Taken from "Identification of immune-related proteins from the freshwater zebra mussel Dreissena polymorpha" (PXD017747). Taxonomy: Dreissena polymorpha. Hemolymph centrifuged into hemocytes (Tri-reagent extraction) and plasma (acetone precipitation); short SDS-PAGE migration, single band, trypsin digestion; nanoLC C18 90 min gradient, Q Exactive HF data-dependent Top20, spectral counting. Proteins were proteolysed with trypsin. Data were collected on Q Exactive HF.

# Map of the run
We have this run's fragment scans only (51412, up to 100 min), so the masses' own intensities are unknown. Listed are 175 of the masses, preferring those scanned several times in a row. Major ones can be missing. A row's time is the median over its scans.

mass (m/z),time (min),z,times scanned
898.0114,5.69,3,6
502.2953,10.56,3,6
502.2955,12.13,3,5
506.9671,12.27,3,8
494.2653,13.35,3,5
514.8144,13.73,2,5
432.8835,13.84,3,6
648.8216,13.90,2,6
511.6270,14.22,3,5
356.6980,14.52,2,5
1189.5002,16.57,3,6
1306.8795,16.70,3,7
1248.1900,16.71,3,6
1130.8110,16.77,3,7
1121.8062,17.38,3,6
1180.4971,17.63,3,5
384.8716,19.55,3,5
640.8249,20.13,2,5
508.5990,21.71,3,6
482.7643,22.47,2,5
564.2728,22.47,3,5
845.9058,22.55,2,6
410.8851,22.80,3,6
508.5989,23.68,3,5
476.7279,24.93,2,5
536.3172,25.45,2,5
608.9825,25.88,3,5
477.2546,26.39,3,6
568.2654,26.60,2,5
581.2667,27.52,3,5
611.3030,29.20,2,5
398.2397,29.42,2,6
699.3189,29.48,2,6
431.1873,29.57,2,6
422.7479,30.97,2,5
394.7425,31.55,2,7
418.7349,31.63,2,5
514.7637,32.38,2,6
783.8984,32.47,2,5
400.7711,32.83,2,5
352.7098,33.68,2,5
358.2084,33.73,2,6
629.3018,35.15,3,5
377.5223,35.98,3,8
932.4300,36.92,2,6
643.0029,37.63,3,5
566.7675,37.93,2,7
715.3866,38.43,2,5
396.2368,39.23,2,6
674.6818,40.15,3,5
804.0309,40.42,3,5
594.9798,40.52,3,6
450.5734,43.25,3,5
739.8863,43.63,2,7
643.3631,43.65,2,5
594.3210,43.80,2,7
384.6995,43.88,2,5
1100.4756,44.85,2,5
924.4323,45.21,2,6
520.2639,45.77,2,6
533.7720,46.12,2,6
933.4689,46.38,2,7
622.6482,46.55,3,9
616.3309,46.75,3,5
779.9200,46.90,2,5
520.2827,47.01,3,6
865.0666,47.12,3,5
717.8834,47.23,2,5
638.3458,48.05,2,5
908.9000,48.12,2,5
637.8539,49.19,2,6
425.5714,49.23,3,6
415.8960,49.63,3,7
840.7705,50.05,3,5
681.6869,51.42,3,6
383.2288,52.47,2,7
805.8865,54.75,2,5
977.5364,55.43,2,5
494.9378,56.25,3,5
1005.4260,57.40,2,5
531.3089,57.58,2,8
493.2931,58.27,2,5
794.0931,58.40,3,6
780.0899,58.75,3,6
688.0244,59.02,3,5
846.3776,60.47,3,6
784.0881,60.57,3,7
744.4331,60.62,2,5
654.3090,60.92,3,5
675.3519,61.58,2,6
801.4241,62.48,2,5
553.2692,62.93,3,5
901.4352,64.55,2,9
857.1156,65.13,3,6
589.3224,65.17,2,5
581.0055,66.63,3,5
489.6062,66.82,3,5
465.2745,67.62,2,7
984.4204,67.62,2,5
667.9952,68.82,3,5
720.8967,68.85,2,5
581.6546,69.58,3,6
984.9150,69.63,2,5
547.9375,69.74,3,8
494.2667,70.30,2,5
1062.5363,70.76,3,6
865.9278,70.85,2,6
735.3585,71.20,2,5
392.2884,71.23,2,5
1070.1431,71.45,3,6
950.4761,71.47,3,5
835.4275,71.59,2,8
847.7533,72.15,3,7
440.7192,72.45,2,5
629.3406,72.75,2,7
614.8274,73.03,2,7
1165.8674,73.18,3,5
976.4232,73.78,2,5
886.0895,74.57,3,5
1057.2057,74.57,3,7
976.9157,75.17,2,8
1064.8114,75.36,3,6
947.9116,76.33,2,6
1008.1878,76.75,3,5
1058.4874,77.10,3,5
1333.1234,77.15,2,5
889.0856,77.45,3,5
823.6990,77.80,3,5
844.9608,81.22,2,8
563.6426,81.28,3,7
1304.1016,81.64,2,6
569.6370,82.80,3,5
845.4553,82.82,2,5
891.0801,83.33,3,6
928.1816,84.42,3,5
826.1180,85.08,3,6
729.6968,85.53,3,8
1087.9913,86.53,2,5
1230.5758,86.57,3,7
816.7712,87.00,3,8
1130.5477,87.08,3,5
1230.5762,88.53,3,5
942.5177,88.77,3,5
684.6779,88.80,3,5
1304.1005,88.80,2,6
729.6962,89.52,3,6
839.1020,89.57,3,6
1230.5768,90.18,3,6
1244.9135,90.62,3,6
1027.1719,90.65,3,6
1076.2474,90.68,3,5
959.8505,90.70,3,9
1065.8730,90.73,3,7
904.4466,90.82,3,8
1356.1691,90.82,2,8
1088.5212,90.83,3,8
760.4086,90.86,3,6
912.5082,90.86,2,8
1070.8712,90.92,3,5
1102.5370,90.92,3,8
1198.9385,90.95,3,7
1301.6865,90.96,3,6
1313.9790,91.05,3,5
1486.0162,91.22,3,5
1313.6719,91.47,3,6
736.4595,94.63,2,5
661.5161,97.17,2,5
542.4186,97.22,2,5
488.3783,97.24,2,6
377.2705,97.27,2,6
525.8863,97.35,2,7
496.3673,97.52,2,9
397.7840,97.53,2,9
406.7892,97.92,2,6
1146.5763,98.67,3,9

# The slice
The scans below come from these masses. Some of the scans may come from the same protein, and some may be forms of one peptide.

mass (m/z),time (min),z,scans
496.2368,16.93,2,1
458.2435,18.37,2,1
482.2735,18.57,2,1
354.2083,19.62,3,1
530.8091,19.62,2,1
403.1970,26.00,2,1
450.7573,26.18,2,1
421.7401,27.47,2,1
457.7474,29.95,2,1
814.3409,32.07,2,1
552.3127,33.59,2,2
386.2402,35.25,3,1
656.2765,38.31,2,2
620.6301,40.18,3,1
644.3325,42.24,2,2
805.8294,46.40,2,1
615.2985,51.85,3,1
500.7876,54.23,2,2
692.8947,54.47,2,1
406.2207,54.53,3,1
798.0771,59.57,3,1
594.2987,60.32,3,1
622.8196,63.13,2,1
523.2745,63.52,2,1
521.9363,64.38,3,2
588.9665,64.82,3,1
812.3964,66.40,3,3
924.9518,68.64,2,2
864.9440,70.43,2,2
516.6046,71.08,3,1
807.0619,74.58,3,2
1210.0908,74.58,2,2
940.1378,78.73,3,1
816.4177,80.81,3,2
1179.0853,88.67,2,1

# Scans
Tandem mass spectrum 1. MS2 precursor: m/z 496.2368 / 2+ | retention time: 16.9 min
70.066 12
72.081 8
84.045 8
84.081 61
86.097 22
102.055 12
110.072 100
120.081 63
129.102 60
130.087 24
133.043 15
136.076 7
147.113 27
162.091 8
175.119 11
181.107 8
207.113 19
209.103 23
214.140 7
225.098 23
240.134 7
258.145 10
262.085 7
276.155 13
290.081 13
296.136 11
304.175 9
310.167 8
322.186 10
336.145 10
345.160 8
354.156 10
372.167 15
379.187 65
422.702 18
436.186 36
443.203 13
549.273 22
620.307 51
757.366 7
Ion assignments: 147.113 is y_1+, 276.155 is y_2+, 436.186 is y_3+, 549.273 is y_4+, 620.307 is y_5+, 757.366 is y_6+, 379.187 is y_6++, 422.702 is y_7++, 372.167 is b_3+, 443.203 is b_4+, 129.102 is y_1-H2O+, 130.087 is y_1-NH3+, 258.145 is y_2-H2O+, 354.156 is b_3-H2O+, 207.113 is a_2+, 181.107 is internal-HA-CO, 209.103 is internal-HA, 225.098 is internal-SH, 262.085 is internal-C[+57.0215]E-CO, 290.081 is internal-C[+57.0215]E, 296.136 is internal-SHA, 322.186 is internal-HAI, 345.160 is internal-AIC[+57.0215], 84.045 is immonium E-H2O, 84.081 is immonium K-NH3, 86.097 is immonium L/I, 102.055 is immonium E, 110.072 is immonium H, 120.081 is immonium F, 133.043 is immonium C(cam)
What it could be:
* FSHAIC[+57.0215]EK, secure
From: Integrin alpha-2 domain-containing protein (DPMN_058602, A0A9D4C2H5)

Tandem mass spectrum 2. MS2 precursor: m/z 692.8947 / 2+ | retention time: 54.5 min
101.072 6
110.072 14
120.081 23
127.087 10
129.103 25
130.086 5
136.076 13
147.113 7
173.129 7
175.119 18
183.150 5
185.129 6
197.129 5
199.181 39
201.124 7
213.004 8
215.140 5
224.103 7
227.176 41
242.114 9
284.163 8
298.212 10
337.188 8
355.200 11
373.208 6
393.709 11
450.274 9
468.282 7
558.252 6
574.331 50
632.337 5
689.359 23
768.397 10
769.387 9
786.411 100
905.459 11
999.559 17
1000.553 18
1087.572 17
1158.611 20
Ion assignments: 175.119 is y_1+, 574.331 is y_5+, 689.359 is y_6+, 786.411 is y_7+, 393.709 is y_7++, 1087.572 is y_10+, 1158.611 is y_11+, 227.176 is b_2+, 298.212 is b_3+, 768.397 is y_7-H2O+, 769.387 is y_7-NH3+, 468.282 is b_5-H2O+, 199.181 is a_2+, 185.129 is internal-LA, 197.129 is internal-TL-H2O, 215.140 is internal-TL, 373.208 is internal-LAST, 101.072 is immonium Q
What it could be:
* ILASTLPN[+0.9840]GQTLR, secure
From: Integrin alpha-2 domain-containing protein (DPMN_058602, A0A9D4C2H5)

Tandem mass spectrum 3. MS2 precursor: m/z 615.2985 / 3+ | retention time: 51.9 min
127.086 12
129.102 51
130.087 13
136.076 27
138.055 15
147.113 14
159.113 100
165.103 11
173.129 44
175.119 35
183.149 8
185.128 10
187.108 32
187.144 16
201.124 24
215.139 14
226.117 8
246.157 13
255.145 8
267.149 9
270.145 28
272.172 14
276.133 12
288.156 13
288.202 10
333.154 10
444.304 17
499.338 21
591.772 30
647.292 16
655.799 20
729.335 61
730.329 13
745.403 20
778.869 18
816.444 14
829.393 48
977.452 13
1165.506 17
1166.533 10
Ion assignments: 175.119 is y_1+, 288.202 is y_2+, 444.304 is y_3+, 591.772 is y_10++, 655.799 is y_11++, 729.335 is y_12++, 778.869 is y_13++, 829.393 is y_14++, 187.108 is b_2+, 288.156 is b_3+, 977.452 is y_8-NH3+, 1165.506 is y_10-NH3+, 647.292 is y_11-NH3++, 270.145 is b_3-H2O+, 159.113 is a_2+, 173.129 is internal-VT-CO, 201.124 is internal-VT, 276.133 is internal-FQ, 333.154 is internal-FQG
What it could be:
* SVTVFQGMSSC[+57.0215]TDRLR, secure
From: Integrin alpha-2 domain-containing protein (DPMN_058602, A0A9D4C2H5)

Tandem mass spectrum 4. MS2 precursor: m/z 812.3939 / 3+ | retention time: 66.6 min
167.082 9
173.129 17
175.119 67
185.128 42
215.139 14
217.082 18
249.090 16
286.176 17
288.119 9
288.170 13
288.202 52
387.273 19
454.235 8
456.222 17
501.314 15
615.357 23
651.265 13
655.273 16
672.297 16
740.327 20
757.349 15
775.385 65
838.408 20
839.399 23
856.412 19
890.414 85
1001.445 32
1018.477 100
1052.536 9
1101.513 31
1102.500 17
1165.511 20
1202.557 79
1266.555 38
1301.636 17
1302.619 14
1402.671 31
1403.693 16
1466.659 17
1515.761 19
Ion assignments: 175.119 is y_1+, 288.202 is y_2+, 387.273 is y_3+, 501.314 is y_4+, 615.357 is y_5+, 775.385 is y_6+, 890.414 is y_7+, 1018.477 is y_8+, 1165.511 is y_9+, 1266.555 is y_10+, 1466.659 is y_12+, 185.128 is b_2+, 286.176 is b_3+, 757.349 is b_8+, 856.412 is b_9+, 1001.445 is y_8-NH3+, 1101.513 is y_9-CH4SO+, 1202.557 is y_10-CH4SO+, 1402.671 is y_12-CH4SO+, 1515.761 is y_13-CH4SO+, 454.235 is b_5-H2O+, 740.327 is b_8-NH3+, 838.408 is b_9-H2O+, 839.399 is b_9-NH3+, 1052.536 is b_11-H2O+, 215.139 is internal-LT, 217.082 is internal-TD, 249.090 is internal-TM[+15.9949], 288.119 is internal-TDA
What it could be:
* ALTDAGNNVLTVTM[+15.9949]QDC[+57.0215]NNVIR, secure
From: Fibrinogen C-terminal domain-containing protein (DPMN_129865, A0A9D4H1Y3)

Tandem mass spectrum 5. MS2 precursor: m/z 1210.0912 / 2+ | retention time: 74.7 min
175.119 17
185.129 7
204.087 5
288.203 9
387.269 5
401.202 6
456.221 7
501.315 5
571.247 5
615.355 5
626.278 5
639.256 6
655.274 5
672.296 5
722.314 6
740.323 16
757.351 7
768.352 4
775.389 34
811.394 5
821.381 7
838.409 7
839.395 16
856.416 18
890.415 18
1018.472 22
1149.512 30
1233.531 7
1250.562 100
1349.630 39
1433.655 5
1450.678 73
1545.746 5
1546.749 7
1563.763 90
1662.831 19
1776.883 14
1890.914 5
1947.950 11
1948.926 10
Relative to scan 4, this peptide measures about 15.99 Da lighter. Recurring here: that scan's y_1+, y_2+, y_3+, y_4+, y_5+, y_6+, y_7+ and y_8+. Shifted by that mass: that scan's y_9+ to 1149.512, y_10+ to 1250.562, y_12+ to 1450.678.
Ion assignments: 175.119 is y_1+, 288.203 is y_2+, 387.269 is y_3+, 501.315 is y_4+, 615.355 is y_5+, 775.389 is y_6+, 890.415 is y_7+, 1018.472 is y_8+, 1149.512 is y_9+, 1250.562 is y_10+, 1349.630 is y_11+, 1450.678 is y_12+, 1563.763 is y_13+, 1662.831 is y_14+, 1776.883 is y_15+, 1890.914 is y_16+, 1947.950 is y_17+, 185.129 is b_2+, 401.202 is b_4+, 757.351 is b_8+, 856.416 is b_9+, 1233.531 is y_10-NH3+, 1433.655 is y_12-NH3+, 1545.746 is y_13-H2O+, 1546.749 is y_13-NH3+, 626.278 is b_7-NH3+, 740.323 is b_8-NH3+, 838.409 is b_9-H2O+, 839.395 is b_9-NH3+
What it could be:
* ALTDAGNNVLTVTMQDC[+57.0215]NNVIR, secure
From: Fibrinogen C-terminal domain-containing protein (DPMN_129865, A0A9D4H1Y3)

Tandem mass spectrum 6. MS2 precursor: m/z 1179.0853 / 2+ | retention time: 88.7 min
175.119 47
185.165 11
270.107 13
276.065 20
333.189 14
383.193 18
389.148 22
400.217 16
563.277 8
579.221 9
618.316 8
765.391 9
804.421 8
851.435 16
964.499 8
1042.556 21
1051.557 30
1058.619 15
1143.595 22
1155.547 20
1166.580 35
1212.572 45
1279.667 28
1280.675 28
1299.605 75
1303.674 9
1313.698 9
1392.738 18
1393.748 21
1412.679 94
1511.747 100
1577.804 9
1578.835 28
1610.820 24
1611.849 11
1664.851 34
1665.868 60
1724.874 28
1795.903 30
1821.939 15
Ion assignments: 175.119 is y_1+, 333.189 is y_3+, 851.435 is y_8+, 1051.557 is y_10+, 1166.580 is y_11+, 1279.667 is y_12+, 1392.738 is y_13+, 1577.804 is y_15+, 1664.851 is y_16+, 389.148 is b_3+, 1280.675 is y_12+ M+1, 1393.748 is y_13+ M+1, 1665.868 is y_16+ M+1
What it could be:
* IC[+57.0215]DFGVSGQLIDSLANSFVGTR via the M+1 peak, probable
From: mitogen-activated protein kinase kinase (DPMN_110400, A0A9D4KBZ0)

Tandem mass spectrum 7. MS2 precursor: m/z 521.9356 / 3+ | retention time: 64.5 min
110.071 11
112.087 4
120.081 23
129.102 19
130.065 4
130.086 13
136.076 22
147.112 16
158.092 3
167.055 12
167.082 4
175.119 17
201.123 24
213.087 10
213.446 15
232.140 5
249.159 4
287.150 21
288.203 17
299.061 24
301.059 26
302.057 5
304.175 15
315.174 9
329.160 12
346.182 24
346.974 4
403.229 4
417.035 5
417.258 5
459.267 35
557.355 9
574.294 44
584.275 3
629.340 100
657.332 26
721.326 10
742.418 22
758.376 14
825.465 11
Ion assignments: 175.119 is y_1+, 232.140 is y_2+, 346.182 is y_3+, 459.267 is y_4+, 574.294 is y_5+, 721.326 is y_6+, 304.175 is b_2+, 417.258 is b_3+, 629.340 is b_5+, 315.174 is b_5++, 742.418 is b_6+, 158.092 is y_1-NH3+, 329.160 is y_3-NH3+, 657.332 is y_6-CH4SO+, 758.376 is y_7-CH4SO+, 287.150 is b_2-NH3+, 825.465 is b_7-H2O+, 213.087 is internal-PD, 112.087 is immonium R-NH3, 120.081 is immonium F
What it could be:
* FRIPDITM[+15.9949]DINGR, secure
From: Integrin alpha-2 domain-containing protein (DPMN_058602, A0A9D4C2H5)

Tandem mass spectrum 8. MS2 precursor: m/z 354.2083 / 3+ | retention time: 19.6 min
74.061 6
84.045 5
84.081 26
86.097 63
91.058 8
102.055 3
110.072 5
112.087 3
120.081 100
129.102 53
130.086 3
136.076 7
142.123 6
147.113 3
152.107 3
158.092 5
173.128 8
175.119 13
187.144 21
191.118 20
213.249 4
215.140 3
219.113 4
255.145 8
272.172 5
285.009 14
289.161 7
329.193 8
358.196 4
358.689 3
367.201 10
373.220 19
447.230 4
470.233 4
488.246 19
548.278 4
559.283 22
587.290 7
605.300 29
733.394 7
Ion assignments: 175.119 is y_1+, 289.161 is y_3+, 447.230 is y_5+, 548.278 is y_6+, 605.300 is y_7+, 733.394 is y_8+, 367.201 is y_8++, 215.140 is b_2+, 158.092 is y_1-NH3+, 587.290 is y_7-H2O+, 358.196 is y_8-H2O++, 358.689 is y_8-NH3++, 187.144 is a_2+, 74.061 is immonium T, 84.081 is immonium K-NH3, 86.097 is immonium L/I, 112.087 is immonium R-NH3
What it could be:
* LTLKGTGTGGR, secure
From: Integrin alpha-2 domain-containing protein (DPMN_058602, A0A9D4C2H5)

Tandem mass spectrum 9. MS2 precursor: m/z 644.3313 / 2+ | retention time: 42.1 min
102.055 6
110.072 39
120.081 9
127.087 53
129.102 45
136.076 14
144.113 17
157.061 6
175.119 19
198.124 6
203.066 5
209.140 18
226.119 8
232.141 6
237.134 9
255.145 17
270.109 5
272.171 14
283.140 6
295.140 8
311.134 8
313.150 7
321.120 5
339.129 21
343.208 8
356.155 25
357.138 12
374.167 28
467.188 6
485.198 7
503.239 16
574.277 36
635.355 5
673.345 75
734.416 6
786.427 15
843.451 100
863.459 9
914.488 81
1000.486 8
Ion assignments: 175.119 is y_1+, 272.171 is y_2+, 343.208 is y_3+, 503.239 is y_4+, 574.277 is y_5+, 673.345 is y_6+, 786.427 is y_7+, 843.451 is y_8+, 914.488 is y_9+, 203.066 is b_2+, 374.167 is b_3+, 255.145 is y_2-NH3+, 356.155 is b_3-H2O+, 357.138 is b_3-NH3+, 485.198 is b_5-NH3+
What it could be:
* DSK[+43.0058]AGIVAC[+57.0215]APR, probable
From: Integrin alpha-2 domain-containing protein (DPMN_058602, A0A9D4C2H5)

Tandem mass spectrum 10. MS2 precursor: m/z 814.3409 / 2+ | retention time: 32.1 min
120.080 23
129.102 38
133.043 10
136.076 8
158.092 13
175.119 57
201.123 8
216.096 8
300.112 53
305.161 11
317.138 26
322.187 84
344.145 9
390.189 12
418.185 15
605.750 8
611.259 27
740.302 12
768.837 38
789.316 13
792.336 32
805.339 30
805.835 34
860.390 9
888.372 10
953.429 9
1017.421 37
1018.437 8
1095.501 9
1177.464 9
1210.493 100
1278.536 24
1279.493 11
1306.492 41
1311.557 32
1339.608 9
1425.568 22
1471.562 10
Ion assignments: 175.119 is y_1+, 322.187 is y_2+, 611.259 is y_4+, 740.302 is y_5+, 1210.493 is y_9+, 605.750 is y_9++, 317.138 is b_2+, 418.185 is b_3+, 789.316 is b_6+, 888.372 is b_7+, 1017.421 is b_8+, 1306.492 is b_10+, 158.092 is y_1-NH3+, 305.161 is y_2-NH3+, 300.112 is b_2-NH3+, 133.043 is a_1+, 390.189 is a_3+, 860.390 is a_7+, 805.339 is precursor-H2O++, 805.835 is precursor-NH3++, 120.080 is immonium F
What it could be:
* C[+57.0215]RTPC[+57.0215]NVEC[+57.0215]EFR, secure
From: Integrin alpha-2 domain-containing protein (DPMN_058602, A0A9D4C2H5)

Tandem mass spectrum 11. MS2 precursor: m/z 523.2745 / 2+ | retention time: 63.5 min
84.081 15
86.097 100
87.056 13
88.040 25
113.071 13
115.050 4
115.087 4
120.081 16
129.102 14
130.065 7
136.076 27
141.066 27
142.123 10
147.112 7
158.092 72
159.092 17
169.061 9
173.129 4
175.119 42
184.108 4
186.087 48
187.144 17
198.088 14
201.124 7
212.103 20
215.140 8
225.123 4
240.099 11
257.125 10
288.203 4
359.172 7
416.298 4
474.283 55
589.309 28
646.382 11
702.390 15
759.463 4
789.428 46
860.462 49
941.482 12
Ion assignments: 175.119 is y_1+, 288.203 is y_2+, 474.283 is y_3+, 589.309 is y_4+, 702.390 is y_5+, 789.428 is y_6+, 860.462 is y_7+, 186.087 is b_2+, 257.125 is b_3+, 169.061 is b_2-NH3+, 240.099 is b_3-NH3+, 87.056 is a_1+, 158.092 is a_2+, 173.129 is internal-SL-CO, 201.124 is internal-SL, 86.097 is immonium L/I, 88.040 is immonium D, 159.092 is immonium W
What it could be:
* NAASLDWLR, secure
From: Uncharacterized protein (DPMN_107826, A0A9D4K7M1)

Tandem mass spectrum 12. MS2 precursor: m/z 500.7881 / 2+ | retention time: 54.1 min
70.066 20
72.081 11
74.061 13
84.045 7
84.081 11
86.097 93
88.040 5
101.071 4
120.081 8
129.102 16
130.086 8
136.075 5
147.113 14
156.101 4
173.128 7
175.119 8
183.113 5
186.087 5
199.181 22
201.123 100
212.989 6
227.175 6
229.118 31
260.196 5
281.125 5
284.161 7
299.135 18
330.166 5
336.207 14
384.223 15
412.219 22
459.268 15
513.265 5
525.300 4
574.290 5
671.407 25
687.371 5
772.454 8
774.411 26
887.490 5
Ion assignments: 147.113 is y_1+, 260.196 is y_2+, 671.407 is y_6+, 336.207 is y_6++, 772.454 is y_7+, 229.118 is b_2+, 330.166 is b_3+, 129.102 is y_1-H2O+, 130.086 is y_1-NH3+, 88.040 is a_1+, 201.123 is a_2+, 199.181 is internal-II-CO, 227.175 is internal-II, 281.125 is internal-PSN-H2O, 299.135 is internal-PSN, 412.219 is internal-PSNI, 525.300 is internal-PSNII, 70.066 is immonium P, 74.061 is immonium T, 84.081 is immonium K-NH3, 86.097 is immonium L/I
What it could be:
* DLTPSNIIK, probable
From: Integrin alpha-2 domain-containing protein (DPMN_058602, A0A9D4C2H5)

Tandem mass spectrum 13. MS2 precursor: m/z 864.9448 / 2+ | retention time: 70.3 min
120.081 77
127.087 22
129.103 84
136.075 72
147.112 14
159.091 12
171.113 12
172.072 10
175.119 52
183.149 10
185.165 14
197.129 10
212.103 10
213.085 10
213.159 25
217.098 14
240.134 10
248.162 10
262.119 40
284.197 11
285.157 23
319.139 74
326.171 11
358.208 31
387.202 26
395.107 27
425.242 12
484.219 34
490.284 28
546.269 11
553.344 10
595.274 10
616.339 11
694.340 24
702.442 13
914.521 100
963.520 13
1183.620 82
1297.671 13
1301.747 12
Ion assignments: 147.112 is y_1+, 248.162 is y_2+, 490.284 is y_4+, 702.442 is y_6+, 914.521 is y_8+, 1183.620 is y_11+, 1297.671 is y_12+, 262.119 is b_2+, 319.139 is b_3+, 546.269 is b_5+, 129.103 is y_1-H2O+, 171.113 is internal-GL, 172.072 is internal-NG, 185.165 is internal-LV-CO, 212.103 is internal-NP, 213.085 is internal-DP, 213.159 is internal-LV, 285.157 is internal-NGL, 326.171 is internal-PDL, 425.242 is internal-PDLV, 595.274 is internal-PGDPDL, 120.081 is immonium F
What it could be:
* FNGLNPGDPDLVLETK, secure
From: Integrin alpha-2 domain-containing protein (DPMN_058602, A0A9D4C2H5)

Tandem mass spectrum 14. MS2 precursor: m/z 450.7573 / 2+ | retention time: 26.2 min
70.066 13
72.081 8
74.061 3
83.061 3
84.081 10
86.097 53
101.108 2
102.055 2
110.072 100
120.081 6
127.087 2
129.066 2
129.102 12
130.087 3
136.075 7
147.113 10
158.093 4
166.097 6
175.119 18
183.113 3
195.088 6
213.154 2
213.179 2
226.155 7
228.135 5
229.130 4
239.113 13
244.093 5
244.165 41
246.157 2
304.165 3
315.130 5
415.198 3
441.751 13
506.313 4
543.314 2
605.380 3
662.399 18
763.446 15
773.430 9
Ion assignments: 175.119 is y_1+, 246.157 is y_2+, 506.313 is y_4+, 605.380 is y_5+, 662.399 is y_6+, 763.446 is y_7+, 239.113 is b_2+, 158.093 is y_1-NH3+, 229.130 is y_2-NH3+, 441.751 is precursor-H2O++, 304.165 is internal-GVF, 72.081 is immonium V, 74.061 is immonium T, 86.097 is immonium L/I, 110.072 is immonium H, 120.081 is immonium F
What it could be:
* HTGVFIAR, secure
From: rRNA 2'-O-methyltransferase fibrillarin (DPMN_058230, A0A9D4HF98)

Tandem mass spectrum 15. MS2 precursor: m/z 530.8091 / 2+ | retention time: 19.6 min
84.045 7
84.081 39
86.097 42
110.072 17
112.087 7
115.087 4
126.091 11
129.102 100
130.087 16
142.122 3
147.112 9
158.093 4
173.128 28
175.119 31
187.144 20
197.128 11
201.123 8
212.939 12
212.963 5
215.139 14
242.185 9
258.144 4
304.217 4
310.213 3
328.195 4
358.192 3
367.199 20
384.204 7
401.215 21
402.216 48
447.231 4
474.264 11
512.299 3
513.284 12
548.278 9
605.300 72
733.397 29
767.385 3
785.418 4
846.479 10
Same neutral mass as scan 8, in a different charge state and at about the same time. Recurring here: that scan's b_2+, y_1+, y_5+, y_6+, y_7+, y_8+ and y_8++.
Ion assignments: 175.119 is y_1+, 447.231 is y_5+, 548.278 is y_6+, 605.300 is y_7+, 733.397 is y_8+, 367.199 is y_8++, 846.479 is y_9+, 474.264 is y_10++, 215.139 is b_2+, 158.093 is y_1-NH3+, 358.192 is y_8-H2O++, 197.128 is b_2-H2O+, 310.213 is b_3-H2O+, 187.144 is a_2+, 242.185 is internal-LK, 84.081 is immonium K-NH3, 86.097 is immonium L/I, 112.087 is immonium R-NH3
What it could be:
* LTLKGTGTGGR, secure
From: Integrin alpha-2 domain-containing protein (DPMN_058602, A0A9D4C2H5)

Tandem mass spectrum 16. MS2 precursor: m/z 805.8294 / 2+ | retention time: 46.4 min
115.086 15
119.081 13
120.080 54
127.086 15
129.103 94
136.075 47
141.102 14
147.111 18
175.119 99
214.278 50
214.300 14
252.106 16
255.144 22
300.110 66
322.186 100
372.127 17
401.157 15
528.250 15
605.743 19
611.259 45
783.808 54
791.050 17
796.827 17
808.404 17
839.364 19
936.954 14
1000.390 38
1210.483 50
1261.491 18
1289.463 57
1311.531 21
Relative to scan 10, this peptide measures about 17.02 Da lighter. The peaks in common include scan 10's y_1+, y_2+, y_4+, y_9+ and y_9++. Shifted by that mass: scan 10's b_2+ to 300.110, b_3+ to 401.157, b_8+ to 1000.390, b_10+ to 1289.463.
Ion assignments: 175.119 is y_1+, 322.186 is y_2+, 611.259 is y_4+, 839.364 is y_6+, 1210.483 is y_9+, 605.743 is y_9++, 1311.531 is y_10+, 300.110 is b_2+, 401.157 is b_3+, 1000.390 is b_8+, 1289.463 is b_10+, 796.827 is precursor-H2O++, 120.080 is immonium F
What it could be:
* C[+39.9949]RTPC[+57.0215]NVEC[+57.0215]EFR, favoured
From: Integrin alpha-2 domain-containing protein (DPMN_058602, A0A9D4C2H5), if the peptide is right

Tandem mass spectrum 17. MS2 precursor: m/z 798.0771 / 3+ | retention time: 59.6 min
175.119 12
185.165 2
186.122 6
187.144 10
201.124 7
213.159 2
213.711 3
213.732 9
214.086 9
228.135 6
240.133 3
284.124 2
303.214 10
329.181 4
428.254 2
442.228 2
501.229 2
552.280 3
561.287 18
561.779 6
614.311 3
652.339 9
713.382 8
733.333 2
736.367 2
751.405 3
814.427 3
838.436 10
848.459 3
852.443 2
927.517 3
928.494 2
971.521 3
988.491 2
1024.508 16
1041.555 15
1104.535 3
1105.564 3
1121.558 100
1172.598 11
Ion assignments: 175.119 is y_1+, 303.214 is y_2+, 652.339 is y_5+, 751.405 is y_6+, 838.436 is y_7+, 1024.508 is y_9+, 1121.558 is y_10+, 561.287 is y_10++, 736.367 is y_20+++, 186.122 is b_2+, 501.229 is b_5+, 614.311 is b_6+, 713.382 is b_7+, 814.427 is b_8+, 927.517 is b_9+, 1041.555 is b_10+, 1172.598 is b_11+, 1104.535 is y_10-NH3+, 552.280 is y_10-H2O++, 185.165 is internal-LV-CO, 201.124 is internal-VT, 213.159 is internal-LV, 228.135 is internal-LN, 284.124 is internal-PGE, 329.181 is internal-TLN
What it could be:
* GKEDALVTLNMVPGESVYGEKR, secure
From: rRNA 2'-O-methyltransferase fibrillarin (DPMN_058230, A0A9D4HF98)

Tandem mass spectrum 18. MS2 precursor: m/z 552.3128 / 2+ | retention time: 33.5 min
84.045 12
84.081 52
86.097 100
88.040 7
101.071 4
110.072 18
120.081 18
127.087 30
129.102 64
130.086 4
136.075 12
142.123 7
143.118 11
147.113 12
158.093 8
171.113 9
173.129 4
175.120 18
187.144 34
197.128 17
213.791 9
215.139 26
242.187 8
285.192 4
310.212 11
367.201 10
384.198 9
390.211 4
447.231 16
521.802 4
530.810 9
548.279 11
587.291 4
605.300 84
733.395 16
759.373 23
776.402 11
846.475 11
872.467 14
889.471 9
Compared with scan 15, this peptide measures about 43.01 Da heavier. Shared peaks include scan 15's b_2+, y_1+, y_5+, y_6+ and y_7+. Moved by the same mass: that scan's y_8+ to 776.402.
Ion assignments: 175.120 is y_1+, 390.211 is y_4+, 447.231 is y_5+, 548.279 is y_6+, 605.300 is y_7+, 776.402 is y_8+, 215.139 is b_2+, 158.093 is y_1-NH3+, 587.291 is y_7-H2O+, 759.373 is y_8-NH3+, 197.128 is b_2-H2O+, 310.212 is b_3-H2O+, 187.144 is a_2+, 285.192 is internal-LK[+43.0058], 86.097 is immonium L/I
What it could be:
* LTLK[+43.0058]GTGTGGR, probable
From: Integrin alpha-2 domain-containing protein (DPMN_058602, A0A9D4C2H5)

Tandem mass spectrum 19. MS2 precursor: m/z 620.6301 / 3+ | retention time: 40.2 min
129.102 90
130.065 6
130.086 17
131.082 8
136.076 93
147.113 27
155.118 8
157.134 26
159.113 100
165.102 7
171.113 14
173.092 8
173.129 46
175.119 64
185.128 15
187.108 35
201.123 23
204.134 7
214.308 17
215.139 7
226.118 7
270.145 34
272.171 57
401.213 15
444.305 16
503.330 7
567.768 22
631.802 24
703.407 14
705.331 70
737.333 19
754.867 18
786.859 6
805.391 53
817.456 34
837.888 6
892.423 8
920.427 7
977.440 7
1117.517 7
Compared with scan 3, this peptide measures about 15.99 Da heavier. Recurring here: that scan's b_2+, y_1+ and y_3+. Moved by the same mass, divided by the ion's charge: scan 3's y_12++ to 737.333.
Ion assignments: 175.119 is y_1+, 444.305 is y_3+, 737.333 is y_12++, 187.108 is b_2+, 977.440 is y_8-NH3+, 705.331 is y_12-CH4SO++, 270.145 is b_3-H2O+, 159.113 is a_2+
What it could be:
* SVTVFQGM[+15.9949]SSC[+57.0215]TDRLR, probable
From: Integrin alpha-2 domain-containing protein (DPMN_058602, A0A9D4C2H5)

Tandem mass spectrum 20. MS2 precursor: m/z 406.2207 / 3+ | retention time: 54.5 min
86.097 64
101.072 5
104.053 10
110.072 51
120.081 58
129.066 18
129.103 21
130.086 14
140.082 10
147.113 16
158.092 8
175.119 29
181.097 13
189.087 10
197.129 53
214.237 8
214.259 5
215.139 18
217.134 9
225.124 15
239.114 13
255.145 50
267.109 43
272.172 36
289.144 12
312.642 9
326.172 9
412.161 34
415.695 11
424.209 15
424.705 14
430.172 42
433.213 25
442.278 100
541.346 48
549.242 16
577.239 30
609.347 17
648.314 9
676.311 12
Ion assignments: 175.119 is y_1+, 272.172 is y_2+, 442.278 is y_4+, 541.346 is y_5+, 267.109 is b_2+, 430.172 is b_3+, 577.239 is b_4+, 676.311 is b_5+, 158.092 is y_1-NH3+, 255.145 is y_2-NH3+, 412.161 is b_3-H2O+, 239.114 is a_2+, 549.242 is a_4+, 648.314 is a_5+, 86.097 is immonium L/I, 110.072 is immonium H, 120.081 is immonium F
What it could be:
* HEYFVVGIPR, secure
From: Integrin alpha-2 domain-containing protein (DPMN_058602, A0A9D4C2H5)

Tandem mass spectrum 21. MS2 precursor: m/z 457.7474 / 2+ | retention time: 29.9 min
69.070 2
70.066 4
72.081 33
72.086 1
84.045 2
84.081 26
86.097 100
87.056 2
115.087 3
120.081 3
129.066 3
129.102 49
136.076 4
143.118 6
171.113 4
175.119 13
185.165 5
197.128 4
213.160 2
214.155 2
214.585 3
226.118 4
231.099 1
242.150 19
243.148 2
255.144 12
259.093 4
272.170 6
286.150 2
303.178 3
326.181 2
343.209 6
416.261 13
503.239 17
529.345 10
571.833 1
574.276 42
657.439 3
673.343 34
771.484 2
Against scan 9, the neutral mass is about 373.17 Da lighter. Shared peaks include scan 9's y_1+, y_2+, y_3+, y_4+, y_5+ and y_6+.
Ion assignments: 175.119 is y_1+, 272.170 is y_2+, 343.209 is y_3+, 503.239 is y_4+, 574.276 is y_5+, 673.343 is y_6+, 129.066 is b_2+, 242.150 is b_3+, 255.144 is y_2-NH3+, 326.181 is y_3-NH3+, 214.155 is a_3+, 143.118 is internal-GI-CO, 171.113 is internal-GI, 185.165 is internal-IV-CO, 213.160 is internal-IV, 70.066 is immonium P, 72.081 is immonium V, 86.097 is immonium L/I
What it could be:
* AGIVAC[+57.0215]APR, secure
From: Integrin alpha-2 domain-containing protein (DPMN_058602, A0A9D4C2H5)

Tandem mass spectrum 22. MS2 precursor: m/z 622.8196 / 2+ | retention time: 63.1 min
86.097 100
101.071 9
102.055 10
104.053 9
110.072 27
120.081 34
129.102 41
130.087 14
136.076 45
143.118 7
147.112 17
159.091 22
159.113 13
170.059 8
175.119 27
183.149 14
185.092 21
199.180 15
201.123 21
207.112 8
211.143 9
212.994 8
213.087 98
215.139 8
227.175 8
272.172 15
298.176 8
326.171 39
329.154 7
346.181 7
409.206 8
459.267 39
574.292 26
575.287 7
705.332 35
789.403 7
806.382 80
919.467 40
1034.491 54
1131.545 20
Relative to scan 7, this peptide measures about 319.16 Da lighter. Recurring here: scan 7's y_1+, y_3+, y_4+ and y_5+.
Ion assignments: 175.119 is y_1+, 346.181 is y_3+, 459.267 is y_4+, 574.292 is y_5+, 705.332 is y_6+, 806.382 is y_7+, 919.467 is y_8+, 1034.491 is y_9+, 1131.545 is y_10+, 211.143 is b_2+, 326.171 is b_3+, 329.154 is y_3-NH3+, 183.149 is a_2+, 298.176 is a_3+, 185.092 is internal-PD-CO, 213.087 is internal-PD, 215.139 is internal-IT, 86.097 is immonium L/I, 104.053 is immonium M
What it could be:
* IPDITMDINGR, secure
From: Integrin alpha-2 domain-containing protein (DPMN_058602, A0A9D4C2H5)

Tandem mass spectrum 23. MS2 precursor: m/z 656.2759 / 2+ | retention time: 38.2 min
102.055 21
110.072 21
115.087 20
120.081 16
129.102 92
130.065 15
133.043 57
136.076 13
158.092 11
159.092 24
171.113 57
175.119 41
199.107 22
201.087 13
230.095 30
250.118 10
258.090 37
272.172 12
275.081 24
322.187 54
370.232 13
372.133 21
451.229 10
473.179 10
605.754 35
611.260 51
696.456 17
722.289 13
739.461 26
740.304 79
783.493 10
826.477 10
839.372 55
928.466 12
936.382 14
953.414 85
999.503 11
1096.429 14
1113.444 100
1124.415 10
Against scan 10, this peptide measures about 316.13 Da lighter. Recurring here: that scan's y_1+, y_2+, y_4+, y_5+ and y_9++. Shifted by that mass: that scan's b_6+ to 473.179 (b_4+ here).
Ion assignments: 175.119 is y_1+, 322.187 is y_2+, 451.229 is y_3+, 611.260 is y_4+, 740.304 is y_5+, 839.372 is y_6+, 953.414 is y_7+, 1113.444 is y_8+, 605.754 is y_9++, 199.107 is b_2+, 473.179 is b_4+, 158.092 is y_1-NH3+, 722.289 is y_5-H2O+, 936.382 is y_7-NH3+, 171.113 is a_2+, 230.095 is internal-PC[+57.0215]-CO, 258.090 is internal-PC[+57.0215], 275.081 is internal-C[+57.0215]N, 372.133 is internal-PC[+57.0215]N, 102.055 is immonium E, 120.081 is immonium F, 133.043 is immonium C(cam)
What it could be:
* TPC[+57.0215]NVEC[+57.0215]EFR, secure
From: Integrin alpha-2 domain-containing protein (DPMN_058602, A0A9D4C2H5)

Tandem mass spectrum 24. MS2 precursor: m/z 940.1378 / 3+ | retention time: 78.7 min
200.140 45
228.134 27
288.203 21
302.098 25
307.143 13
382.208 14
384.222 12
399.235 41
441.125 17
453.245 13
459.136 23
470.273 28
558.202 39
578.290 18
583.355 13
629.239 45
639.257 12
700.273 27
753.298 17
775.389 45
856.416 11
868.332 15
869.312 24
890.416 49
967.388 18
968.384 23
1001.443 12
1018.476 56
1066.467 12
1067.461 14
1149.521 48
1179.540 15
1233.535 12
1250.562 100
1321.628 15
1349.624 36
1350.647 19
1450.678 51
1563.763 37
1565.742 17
Ion assignments: 288.203 is y_2+, 775.389 is y_6+, 890.416 is y_7+, 1018.476 is y_8+, 228.134 is b_2+, 384.222 is b_3+, 1001.443 is y_8-NH3+, 200.140 is a_2+
What it could be:
* NIK[+27.9949]ALTDAGNNVLTVTM[+15.9949]QDC[+57.0215]NNVIR, outside chance
From: Fibrinogen C-terminal domain-containing protein (DPMN_129865, A0A9D4H1Y3), if the peptide is right

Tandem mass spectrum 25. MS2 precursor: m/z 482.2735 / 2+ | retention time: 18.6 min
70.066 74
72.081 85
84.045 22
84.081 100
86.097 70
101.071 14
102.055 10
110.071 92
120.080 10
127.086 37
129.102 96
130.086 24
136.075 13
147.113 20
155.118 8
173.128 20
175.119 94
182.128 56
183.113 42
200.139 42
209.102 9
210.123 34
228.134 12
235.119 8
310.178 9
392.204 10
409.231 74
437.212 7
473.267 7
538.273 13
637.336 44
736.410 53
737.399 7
Ion assignments: 175.119 is y_1+, 409.231 is y_3+, 538.273 is y_4+, 637.336 is y_5+, 736.410 is y_6+, 228.134 is b_2+, 392.204 is y_3-NH3+, 210.123 is b_2-H2O+, 310.178 is b_3-NH3+, 101.071 is a_1+, 200.139 is a_2+, 473.267 is precursor-H2O++, 235.119 is internal-PH, 70.066 is immonium P, 72.081 is immonium V, 84.045 is immonium E-H2O, 102.055 is immonium E, 110.071 is immonium H
What it could be:
* QVVVEPHR, secure
From: rRNA 2'-O-methyltransferase fibrillarin (DPMN_058230, A0A9D4HF98)

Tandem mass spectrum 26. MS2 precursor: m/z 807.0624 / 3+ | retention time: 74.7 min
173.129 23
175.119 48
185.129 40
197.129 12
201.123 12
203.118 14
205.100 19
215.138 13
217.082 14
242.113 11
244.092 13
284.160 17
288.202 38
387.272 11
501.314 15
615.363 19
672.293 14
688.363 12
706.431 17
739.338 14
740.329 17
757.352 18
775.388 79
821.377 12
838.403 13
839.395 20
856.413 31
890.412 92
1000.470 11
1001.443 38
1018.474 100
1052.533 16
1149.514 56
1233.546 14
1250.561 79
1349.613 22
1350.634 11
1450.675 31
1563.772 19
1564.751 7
Same neutral mass as scan 5, in a different charge state and at about the same time. The peaks in common include scan 5's y_6+, y_7+, y_8+, y_9+, y_10+, y_11+, y_12+ and y_13+.
Ion assignments: 175.119 is y_1+, 288.202 is y_2+, 387.272 is y_3+, 501.314 is y_4+, 615.363 is y_5+, 775.388 is y_6+, 890.412 is y_7+, 1018.474 is y_8+, 1149.514 is y_9+, 1250.561 is y_10+, 1349.613 is y_11+, 1450.675 is y_12+, 1563.772 is y_13+, 185.129 is b_2+, 757.352 is b_8+, 856.413 is b_9+, 1000.470 is y_8-H2O+, 1001.443 is y_8-NH3+, 1233.546 is y_10-NH3+, 739.338 is b_8-H2O+, 740.329 is b_8-NH3+, 838.403 is b_9-H2O+, 839.395 is b_9-NH3+, 1052.533 is b_11-H2O+, 173.129 is internal-TV-CO, 197.129 is internal-LT-H2O, 201.123 is internal-TV, 215.138 is internal-LT, 217.082 is internal-TD, 244.092 is internal-QD
What it could be:
* ALTDAGNNVLTVTMQDC[+57.0215]NNVIR, secure
From: Fibrinogen C-terminal domain-containing protein (DPMN_129865, A0A9D4H1Y3)

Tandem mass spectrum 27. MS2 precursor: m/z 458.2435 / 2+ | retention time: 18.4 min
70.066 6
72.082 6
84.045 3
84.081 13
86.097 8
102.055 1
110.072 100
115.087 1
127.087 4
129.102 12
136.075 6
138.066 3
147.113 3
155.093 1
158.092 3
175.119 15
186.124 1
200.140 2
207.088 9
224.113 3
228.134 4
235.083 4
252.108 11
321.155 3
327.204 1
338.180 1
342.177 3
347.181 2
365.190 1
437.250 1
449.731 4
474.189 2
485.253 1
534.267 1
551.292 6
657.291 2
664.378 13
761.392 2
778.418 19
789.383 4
Ion assignments: 175.119 is y_1+, 338.180 is y_2+, 437.250 is y_3+, 551.292 is y_4+, 664.378 is y_5+, 778.418 is y_6+, 252.108 is b_2+, 365.190 is b_3+, 158.092 is y_1-NH3+, 321.155 is y_2-NH3+, 534.267 is y_4-NH3+, 761.392 is y_6-NH3+, 235.083 is b_2-NH3+, 347.181 is b_3-H2O+, 224.113 is a_2+, 449.731 is precursor-NH3++, 200.140 is internal-NI-CO, 228.134 is internal-NI, 327.204 is internal-INV, 342.177 is internal-NIN, 72.082 is immonium V, 86.097 is immonium L/I, 110.072 is immonium H, 136.075 is immonium Y
What it could be:
* HNINVYR, secure
From: Uncharacterized protein (DPMN_107826, A0A9D4K7M1)

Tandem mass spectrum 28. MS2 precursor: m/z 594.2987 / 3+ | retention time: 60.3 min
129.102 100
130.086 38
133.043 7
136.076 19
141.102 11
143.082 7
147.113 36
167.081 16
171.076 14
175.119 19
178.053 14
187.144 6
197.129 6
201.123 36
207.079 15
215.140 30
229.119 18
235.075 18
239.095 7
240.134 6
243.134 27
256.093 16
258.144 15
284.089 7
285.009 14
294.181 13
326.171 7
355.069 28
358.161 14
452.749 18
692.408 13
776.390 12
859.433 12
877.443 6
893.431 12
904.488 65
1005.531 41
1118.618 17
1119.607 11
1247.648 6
Ion assignments: 147.113 is y_1+, 692.408 is y_5+, 904.488 is y_7+, 452.749 is y_7++, 1005.531 is y_8+, 1118.618 is y_9+, 1247.648 is y_10+, 235.075 is b_2+, 129.102 is y_1-H2O+, 130.086 is y_1-NH3+, 258.144 is y_2-H2O+, 171.076 is b_2-CH4SO+, 207.079 is a_2+, 358.161 is internal-DLE
What it could be:
* M[+15.9949]SADLEITPDRFIEK, secure
From: Integrin alpha-2 domain-containing protein (DPMN_058602, A0A9D4C2H5)

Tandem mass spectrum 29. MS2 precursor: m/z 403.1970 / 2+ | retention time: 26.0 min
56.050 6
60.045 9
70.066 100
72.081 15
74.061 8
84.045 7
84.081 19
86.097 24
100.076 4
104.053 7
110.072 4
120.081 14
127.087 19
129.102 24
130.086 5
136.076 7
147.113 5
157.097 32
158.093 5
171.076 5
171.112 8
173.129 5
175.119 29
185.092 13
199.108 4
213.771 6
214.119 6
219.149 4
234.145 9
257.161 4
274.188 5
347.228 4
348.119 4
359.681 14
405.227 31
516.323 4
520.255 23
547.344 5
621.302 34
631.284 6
Ion assignments: 175.119 is y_1+, 274.188 is y_2+, 405.227 is y_3+, 520.255 is y_4+, 621.302 is y_5+, 359.681 is y_6++, 185.092 is b_2+, 158.093 is y_1-NH3+, 257.161 is y_2-NH3+, 60.045 is a_1+, 157.097 is a_2+, 171.112 is internal-PT-CO, 199.108 is internal-PT, 70.066 is immonium P, 72.081 is immonium V, 74.061 is immonium T, 104.053 is immonium M
What it could be:
* SPTDMVR, secure
From: Integrin alpha-2 domain-containing protein (DPMN_058602, A0A9D4C2H5)

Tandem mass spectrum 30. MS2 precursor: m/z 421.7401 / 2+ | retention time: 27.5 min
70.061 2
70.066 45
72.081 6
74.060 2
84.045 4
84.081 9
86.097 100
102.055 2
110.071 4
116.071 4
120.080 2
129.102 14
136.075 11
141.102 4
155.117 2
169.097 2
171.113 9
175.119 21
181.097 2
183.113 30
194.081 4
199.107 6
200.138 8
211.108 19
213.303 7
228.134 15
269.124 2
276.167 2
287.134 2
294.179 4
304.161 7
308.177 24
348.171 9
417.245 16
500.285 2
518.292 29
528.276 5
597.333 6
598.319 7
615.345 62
Ion assignments: 175.119 is y_1+, 304.161 is y_2+, 417.245 is y_3+, 518.292 is y_4+, 615.345 is y_5+, 308.177 is y_5++, 228.134 is b_2+, 287.134 is y_2-NH3+, 500.285 is y_4-H2O+, 597.333 is y_5-H2O+, 598.319 is y_5-NH3+, 211.108 is b_2-NH3+, 200.138 is a_2+, 171.113 is internal-PT-CO, 181.097 is internal-PT-H2O, 199.107 is internal-PT, 70.066 is immonium P, 74.060 is immonium T, 84.045 is immonium E-H2O, 86.097 is immonium L/I, 102.055 is immonium E
What it could be:
* LNPTIER, secure
From: Integrin alpha-2 domain-containing protein (DPMN_058602, A0A9D4C2H5)

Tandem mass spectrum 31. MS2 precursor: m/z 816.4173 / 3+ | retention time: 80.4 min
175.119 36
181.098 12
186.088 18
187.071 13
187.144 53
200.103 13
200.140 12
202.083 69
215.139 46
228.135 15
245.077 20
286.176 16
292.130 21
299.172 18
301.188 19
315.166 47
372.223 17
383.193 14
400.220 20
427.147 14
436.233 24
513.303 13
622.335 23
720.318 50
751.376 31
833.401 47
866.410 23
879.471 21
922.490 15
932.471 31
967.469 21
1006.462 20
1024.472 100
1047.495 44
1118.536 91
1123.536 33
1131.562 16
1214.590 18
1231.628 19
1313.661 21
Ion assignments: 175.119 is y_1+, 879.471 is y_8+, 1131.562 is y_10+, 202.083 is b_2+, 315.166 is b_3+, 513.303 is b_5+, 1214.590 is y_11-CH4SO+, 1313.661 is y_12-CH4SO+
What it could be:
* SNLVVMAQ[+0.9840]IIVM[+15.9949]HDFGGISKDR, outside chance
* SNLVVM[+15.9949]AQ[+0.9840]IIVMHDFGGISKDR, outside chance
* SNLVVMAQIIVM[+15.9949]HDFGGISKDR via the M+1 peak, outside chance
From: Integrin alpha-2 domain-containing protein (DPMN_058602, A0A9D4C2H5), if the peptide is right

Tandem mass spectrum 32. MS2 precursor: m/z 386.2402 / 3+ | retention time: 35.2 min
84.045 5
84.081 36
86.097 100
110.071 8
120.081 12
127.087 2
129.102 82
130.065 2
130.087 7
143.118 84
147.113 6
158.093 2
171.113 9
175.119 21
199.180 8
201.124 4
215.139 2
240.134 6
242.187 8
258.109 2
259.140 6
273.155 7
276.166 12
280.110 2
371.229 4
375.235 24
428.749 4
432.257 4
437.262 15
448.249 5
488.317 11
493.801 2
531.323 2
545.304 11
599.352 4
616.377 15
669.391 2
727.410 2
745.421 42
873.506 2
Ion assignments: 175.119 is y_1+, 276.166 is y_2+, 375.235 is y_3+, 488.317 is y_4+, 616.377 is y_5+, 745.421 is y_6+, 437.262 is y_7++, 493.801 is y_8++, 171.113 is b_2+, 669.391 is b_6+, 158.093 is y_1-NH3+, 259.140 is y_2-NH3+, 599.352 is y_5-NH3+, 727.410 is y_6-H2O+, 428.749 is y_7-NH3++, 143.118 is a_2+, 201.124 is internal-VT, 242.187 is internal-LK, 258.109 is internal-EQ, 371.229 is internal-LKE, 84.045 is immonium E-H2O, 84.081 is immonium K-NH3, 86.097 is immonium L/I
What it could be:
* GILKEQIVTR, secure
From: Integrin alpha-2 domain-containing protein (DPMN_058602, A0A9D4C2H5)

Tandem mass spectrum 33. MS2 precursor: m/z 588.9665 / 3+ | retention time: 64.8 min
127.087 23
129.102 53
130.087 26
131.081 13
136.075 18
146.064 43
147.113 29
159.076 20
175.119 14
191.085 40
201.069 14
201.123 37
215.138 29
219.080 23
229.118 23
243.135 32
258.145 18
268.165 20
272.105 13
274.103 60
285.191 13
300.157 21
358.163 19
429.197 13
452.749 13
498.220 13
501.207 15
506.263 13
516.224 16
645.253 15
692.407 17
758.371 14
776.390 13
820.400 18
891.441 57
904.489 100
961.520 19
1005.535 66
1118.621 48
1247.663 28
Relative to scan 28, this peptide measures about 16.00 Da lighter. Shared peaks include scan 28's y_1+, y_5+, y_7+, y_7++, y_8+, y_9+ and y_10+. Shifted by that mass: that scan's b_2+ to 219.080.
Ion assignments: 147.113 is y_1+, 692.407 is y_5+, 904.489 is y_7+, 452.749 is y_7++, 1005.535 is y_8+, 1118.621 is y_9+, 1247.663 is y_10+, 219.080 is b_2+, 129.102 is y_1-H2O+, 130.087 is y_1-NH3+, 258.145 is y_2-H2O+, 201.069 is b_2-H2O+, 272.105 is b_3-H2O+, 191.085 is a_2+, 131.081 is internal-SA-CO, 159.076 is internal-SA, 201.123 is internal-DL-CO, 215.138 is internal-IT, 229.118 is internal-DL, 243.135 is internal-LE, 274.103 is internal-SAD, 300.157 is internal-ADL, 358.163 is internal-DLE, 429.197 is internal-ADLE
What it could be:
* MSADLEITPDRFIEK, secure
From: Integrin alpha-2 domain-containing protein (DPMN_058602, A0A9D4C2H5)

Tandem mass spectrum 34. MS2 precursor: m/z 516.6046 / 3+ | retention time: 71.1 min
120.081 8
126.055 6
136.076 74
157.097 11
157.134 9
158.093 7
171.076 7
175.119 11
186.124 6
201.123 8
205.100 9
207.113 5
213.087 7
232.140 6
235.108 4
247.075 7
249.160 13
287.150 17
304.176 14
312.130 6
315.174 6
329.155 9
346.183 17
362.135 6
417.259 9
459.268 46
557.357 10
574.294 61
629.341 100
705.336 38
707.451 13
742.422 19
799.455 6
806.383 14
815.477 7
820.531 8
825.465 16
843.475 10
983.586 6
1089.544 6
Compared with scan 7, the neutral mass is about 15.99 Da lighter. The peaks in common include scan 7's b_5+, b_5++, b_6+, y_1+, y_2+, y_3+, y_4+ and y_5+. Moved by the same mass: scan 7's y_6+ to 705.336.
Ion assignments: 175.119 is y_1+, 232.140 is y_2+, 346.183 is y_3+, 459.268 is y_4+, 574.294 is y_5+, 705.336 is y_6+, 806.383 is y_7+, 304.176 is b_2+, 417.259 is b_3+, 629.341 is b_5+, 315.174 is b_5++, 742.422 is b_6+, 843.475 is b_7+, 1089.544 is b_9+, 158.093 is y_1-NH3+, 329.155 is y_3-NH3+, 287.150 is b_2-NH3+, 825.465 is b_7-H2O+, 815.477 is a_7+, 213.087 is internal-PD, 247.075 is internal-MD, 120.081 is immonium F
What it could be:
* FRIPDITMDINGR, secure
From: Integrin alpha-2 domain-containing protein (DPMN_058602, A0A9D4C2H5)

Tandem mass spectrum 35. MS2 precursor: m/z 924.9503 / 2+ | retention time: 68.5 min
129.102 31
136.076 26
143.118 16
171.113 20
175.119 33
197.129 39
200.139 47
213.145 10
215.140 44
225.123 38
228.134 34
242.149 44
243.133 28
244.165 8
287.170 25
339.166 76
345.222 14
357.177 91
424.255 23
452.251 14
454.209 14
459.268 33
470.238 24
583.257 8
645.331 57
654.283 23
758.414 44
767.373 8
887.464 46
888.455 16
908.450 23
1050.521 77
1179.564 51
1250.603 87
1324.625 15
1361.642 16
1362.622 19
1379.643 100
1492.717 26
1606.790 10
Ion assignments: 175.119 is y_1+, 345.222 is y_3+, 459.268 is y_4+, 645.331 is y_6+, 758.414 is y_7+, 887.464 is y_8+, 1050.521 is y_9+, 1179.564 is y_10+, 1250.603 is y_11+, 1379.643 is y_12+, 1492.717 is y_13+, 243.133 is b_2+, 357.177 is b_3+, 1361.642 is y_12-H2O+, 1362.622 is y_12-NH3+, 225.123 is b_2-H2O+, 339.166 is b_3-H2O+, 452.251 is b_4-H2O+, 215.140 is a_2+, 143.118 is internal-IG-CO, 171.113 is internal-IG, 200.139 is internal-IN-CO, 228.134 is internal-IN, 136.076 is immonium Y
What it could be:
* EINIEAEYEIGENGIR, secure
From: Integrin alpha-2 domain-containing protein (DPMN_058602, A0A9D4C2H5)

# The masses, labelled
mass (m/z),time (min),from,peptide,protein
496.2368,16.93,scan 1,FSHAIC[+57.0215]EK,Integrin alpha-2 domain-containing protein (A0A9D4C2H5)
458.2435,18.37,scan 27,HNINVYR,Uncharacterized protein (A0A9D4K7M1)
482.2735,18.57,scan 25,QVVVEPHR,rRNA 2'-O-methyltransferase fibrillarin (A0A9D4HF98)
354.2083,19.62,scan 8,LTLKGTGTGGR,Integrin alpha-2 domain-containing protein (A0A9D4C2H5)
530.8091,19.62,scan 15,LTLKGTGTGGR,Integrin alpha-2 domain-containing protein (A0A9D4C2H5)
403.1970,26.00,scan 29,SPTDMVR,Integrin alpha-2 domain-containing protein (A0A9D4C2H5)
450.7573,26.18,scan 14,HTGVFIAR,rRNA 2'-O-methyltransferase fibrillarin (A0A9D4HF98)
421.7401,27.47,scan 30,LNPTIER,Integrin alpha-2 domain-containing protein (A0A9D4C2H5)
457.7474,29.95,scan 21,AGIVAC[+57.0215]APR,Integrin alpha-2 domain-containing protein (A0A9D4C2H5)
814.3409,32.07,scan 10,C[+57.0215]RTPC[+57.0215]NVEC[+57.0215]EFR,Integrin alpha-2 domain-containing protein (A0A9D4C2H5)
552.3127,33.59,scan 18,LTLK[+43.0058]GTGTGGR,Integrin alpha-2 domain-containing protein (A0A9D4C2H5)
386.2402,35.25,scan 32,GILKEQIVTR,Integrin alpha-2 domain-containing protein (A0A9D4C2H5)
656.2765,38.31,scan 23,TPC[+57.0215]NVEC[+57.0215]EFR,Integrin alpha-2 domain-containing protein (A0A9D4C2H5)
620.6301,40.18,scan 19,SVTVFQGM[+15.9949]SSC[+57.0215]TDRLR,Integrin alpha-2 domain-containing protein (A0A9D4C2H5)
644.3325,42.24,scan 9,DSK[+43.0058]AGIVAC[+57.0215]APR,Integrin alpha-2 domain-containing protein (A0A9D4C2H5)
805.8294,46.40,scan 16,C[+39.9949]RTPC[+57.0215]NVEC[+57.0215]EFR (uncertain),"Integrin alpha-2 domain-containing protein (A0A9D4C2H5), if the peptide is right"
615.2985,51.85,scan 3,SVTVFQGMSSC[+57.0215]TDRLR,Integrin alpha-2 domain-containing protein (A0A9D4C2H5)
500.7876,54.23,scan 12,DLTPSNIIK,Integrin alpha-2 domain-containing protein (A0A9D4C2H5)
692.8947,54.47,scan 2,ILASTLPN[+0.9840]GQTLR,Integrin alpha-2 domain-containing protein (A0A9D4C2H5)
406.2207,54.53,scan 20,HEYFVVGIPR,Integrin alpha-2 domain-containing protein (A0A9D4C2H5)
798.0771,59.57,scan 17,GKEDALVTLNMVPGESVYGEKR,rRNA 2'-O-methyltransferase fibrillarin (A0A9D4HF98)
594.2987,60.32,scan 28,M[+15.9949]SADLEITPDRFIEK,Integrin alpha-2 domain-containing protein (A0A9D4C2H5)
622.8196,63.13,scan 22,IPDITMDINGR,Integrin alpha-2 domain-containing protein (A0A9D4C2H5)
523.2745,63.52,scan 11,NAASLDWLR,Uncharacterized protein (A0A9D4K7M1)
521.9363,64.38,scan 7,FRIPDITM[+15.9949]DINGR,Integrin alpha-2 domain-containing protein (A0A9D4C2H5)
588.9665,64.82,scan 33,MSADLEITPDRFIEK,Integrin alpha-2 domain-containing protein (A0A9D4C2H5)
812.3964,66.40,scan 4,ALTDAGNNVLTVTM[+15.9949]QDC[+57.0215]NNVIR,Fibrinogen C-terminal domain-containing protein (A0A9D4H1Y3)
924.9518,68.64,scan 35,EINIEAEYEIGENGIR,Integrin alpha-2 domain-containing protein (A0A9D4C2H5)
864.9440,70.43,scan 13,FNGLNPGDPDLVLETK,Integrin alpha-2 domain-containing protein (A0A9D4C2H5)
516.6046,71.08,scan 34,FRIPDITMDINGR,Integrin alpha-2 domain-containing protein (A0A9D4C2H5)
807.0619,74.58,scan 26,ALTDAGNNVLTVTMQDC[+57.0215]NNVIR,Fibrinogen C-terminal domain-containing protein (A0A9D4H1Y3)
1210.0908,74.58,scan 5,ALTDAGNNVLTVTMQDC[+57.0215]NNVIR,Fibrinogen C-terminal domain-containing protein (A0A9D4H1Y3)
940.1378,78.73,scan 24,NIK[+27.9949]ALTDAGNNVLTVTM[+15.9949]QDC[+57.0215]NNVIR (only a guess),"Fibrinogen C-terminal domain-containing protein (A0A9D4H1Y3), if the peptide is right"
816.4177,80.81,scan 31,SNLVVMAQ[+0.9840]IIVM[+15.9949]HDFGGISKDR (only a guess),"Integrin alpha-2 domain-containing protein (A0A9D4C2H5), if the peptide is right"
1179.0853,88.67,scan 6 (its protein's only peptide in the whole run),IC[+57.0215]DFGVSGQLIDSLANSFVGTR via the M+1 peak,mitogen-activated protein kinase kinase (A0A9D4KBZ0) (rests on one peptide)

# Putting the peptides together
- Scans 1, 2, 3, 7, 8, 9, 10, 12, 13, 15, 18, 19, 20, 21, 22, 23, 28, 29, 30, 32, 33, 34 and 35: 18 peptides of Integrin alpha-2 domain-containing protein (DPMN_058602, A0A9D4C2H5). These scans cover residues 12-23, 45-53, 153-162, 259-269, 320-332, 373-387, 400-407, 440-455, 460-482, 487-509, 757-768, 771-783 and 865-874 of its 972 residues. Scans 16 and 31 may belong here too.
- Scans 11 and 27: 2 peptides of Uncharacterized protein (DPMN_107826, A0A9D4K7M1). These scans cover residues 177-192 of its 206 residues.
- Scans 14, 17 and 25: 3 peptides of rRNA 2'-O-methyltransferase fibrillarin (DPMN_058230, A0A9D4HF98). These scans cover residues 112-149 of its 346 residues.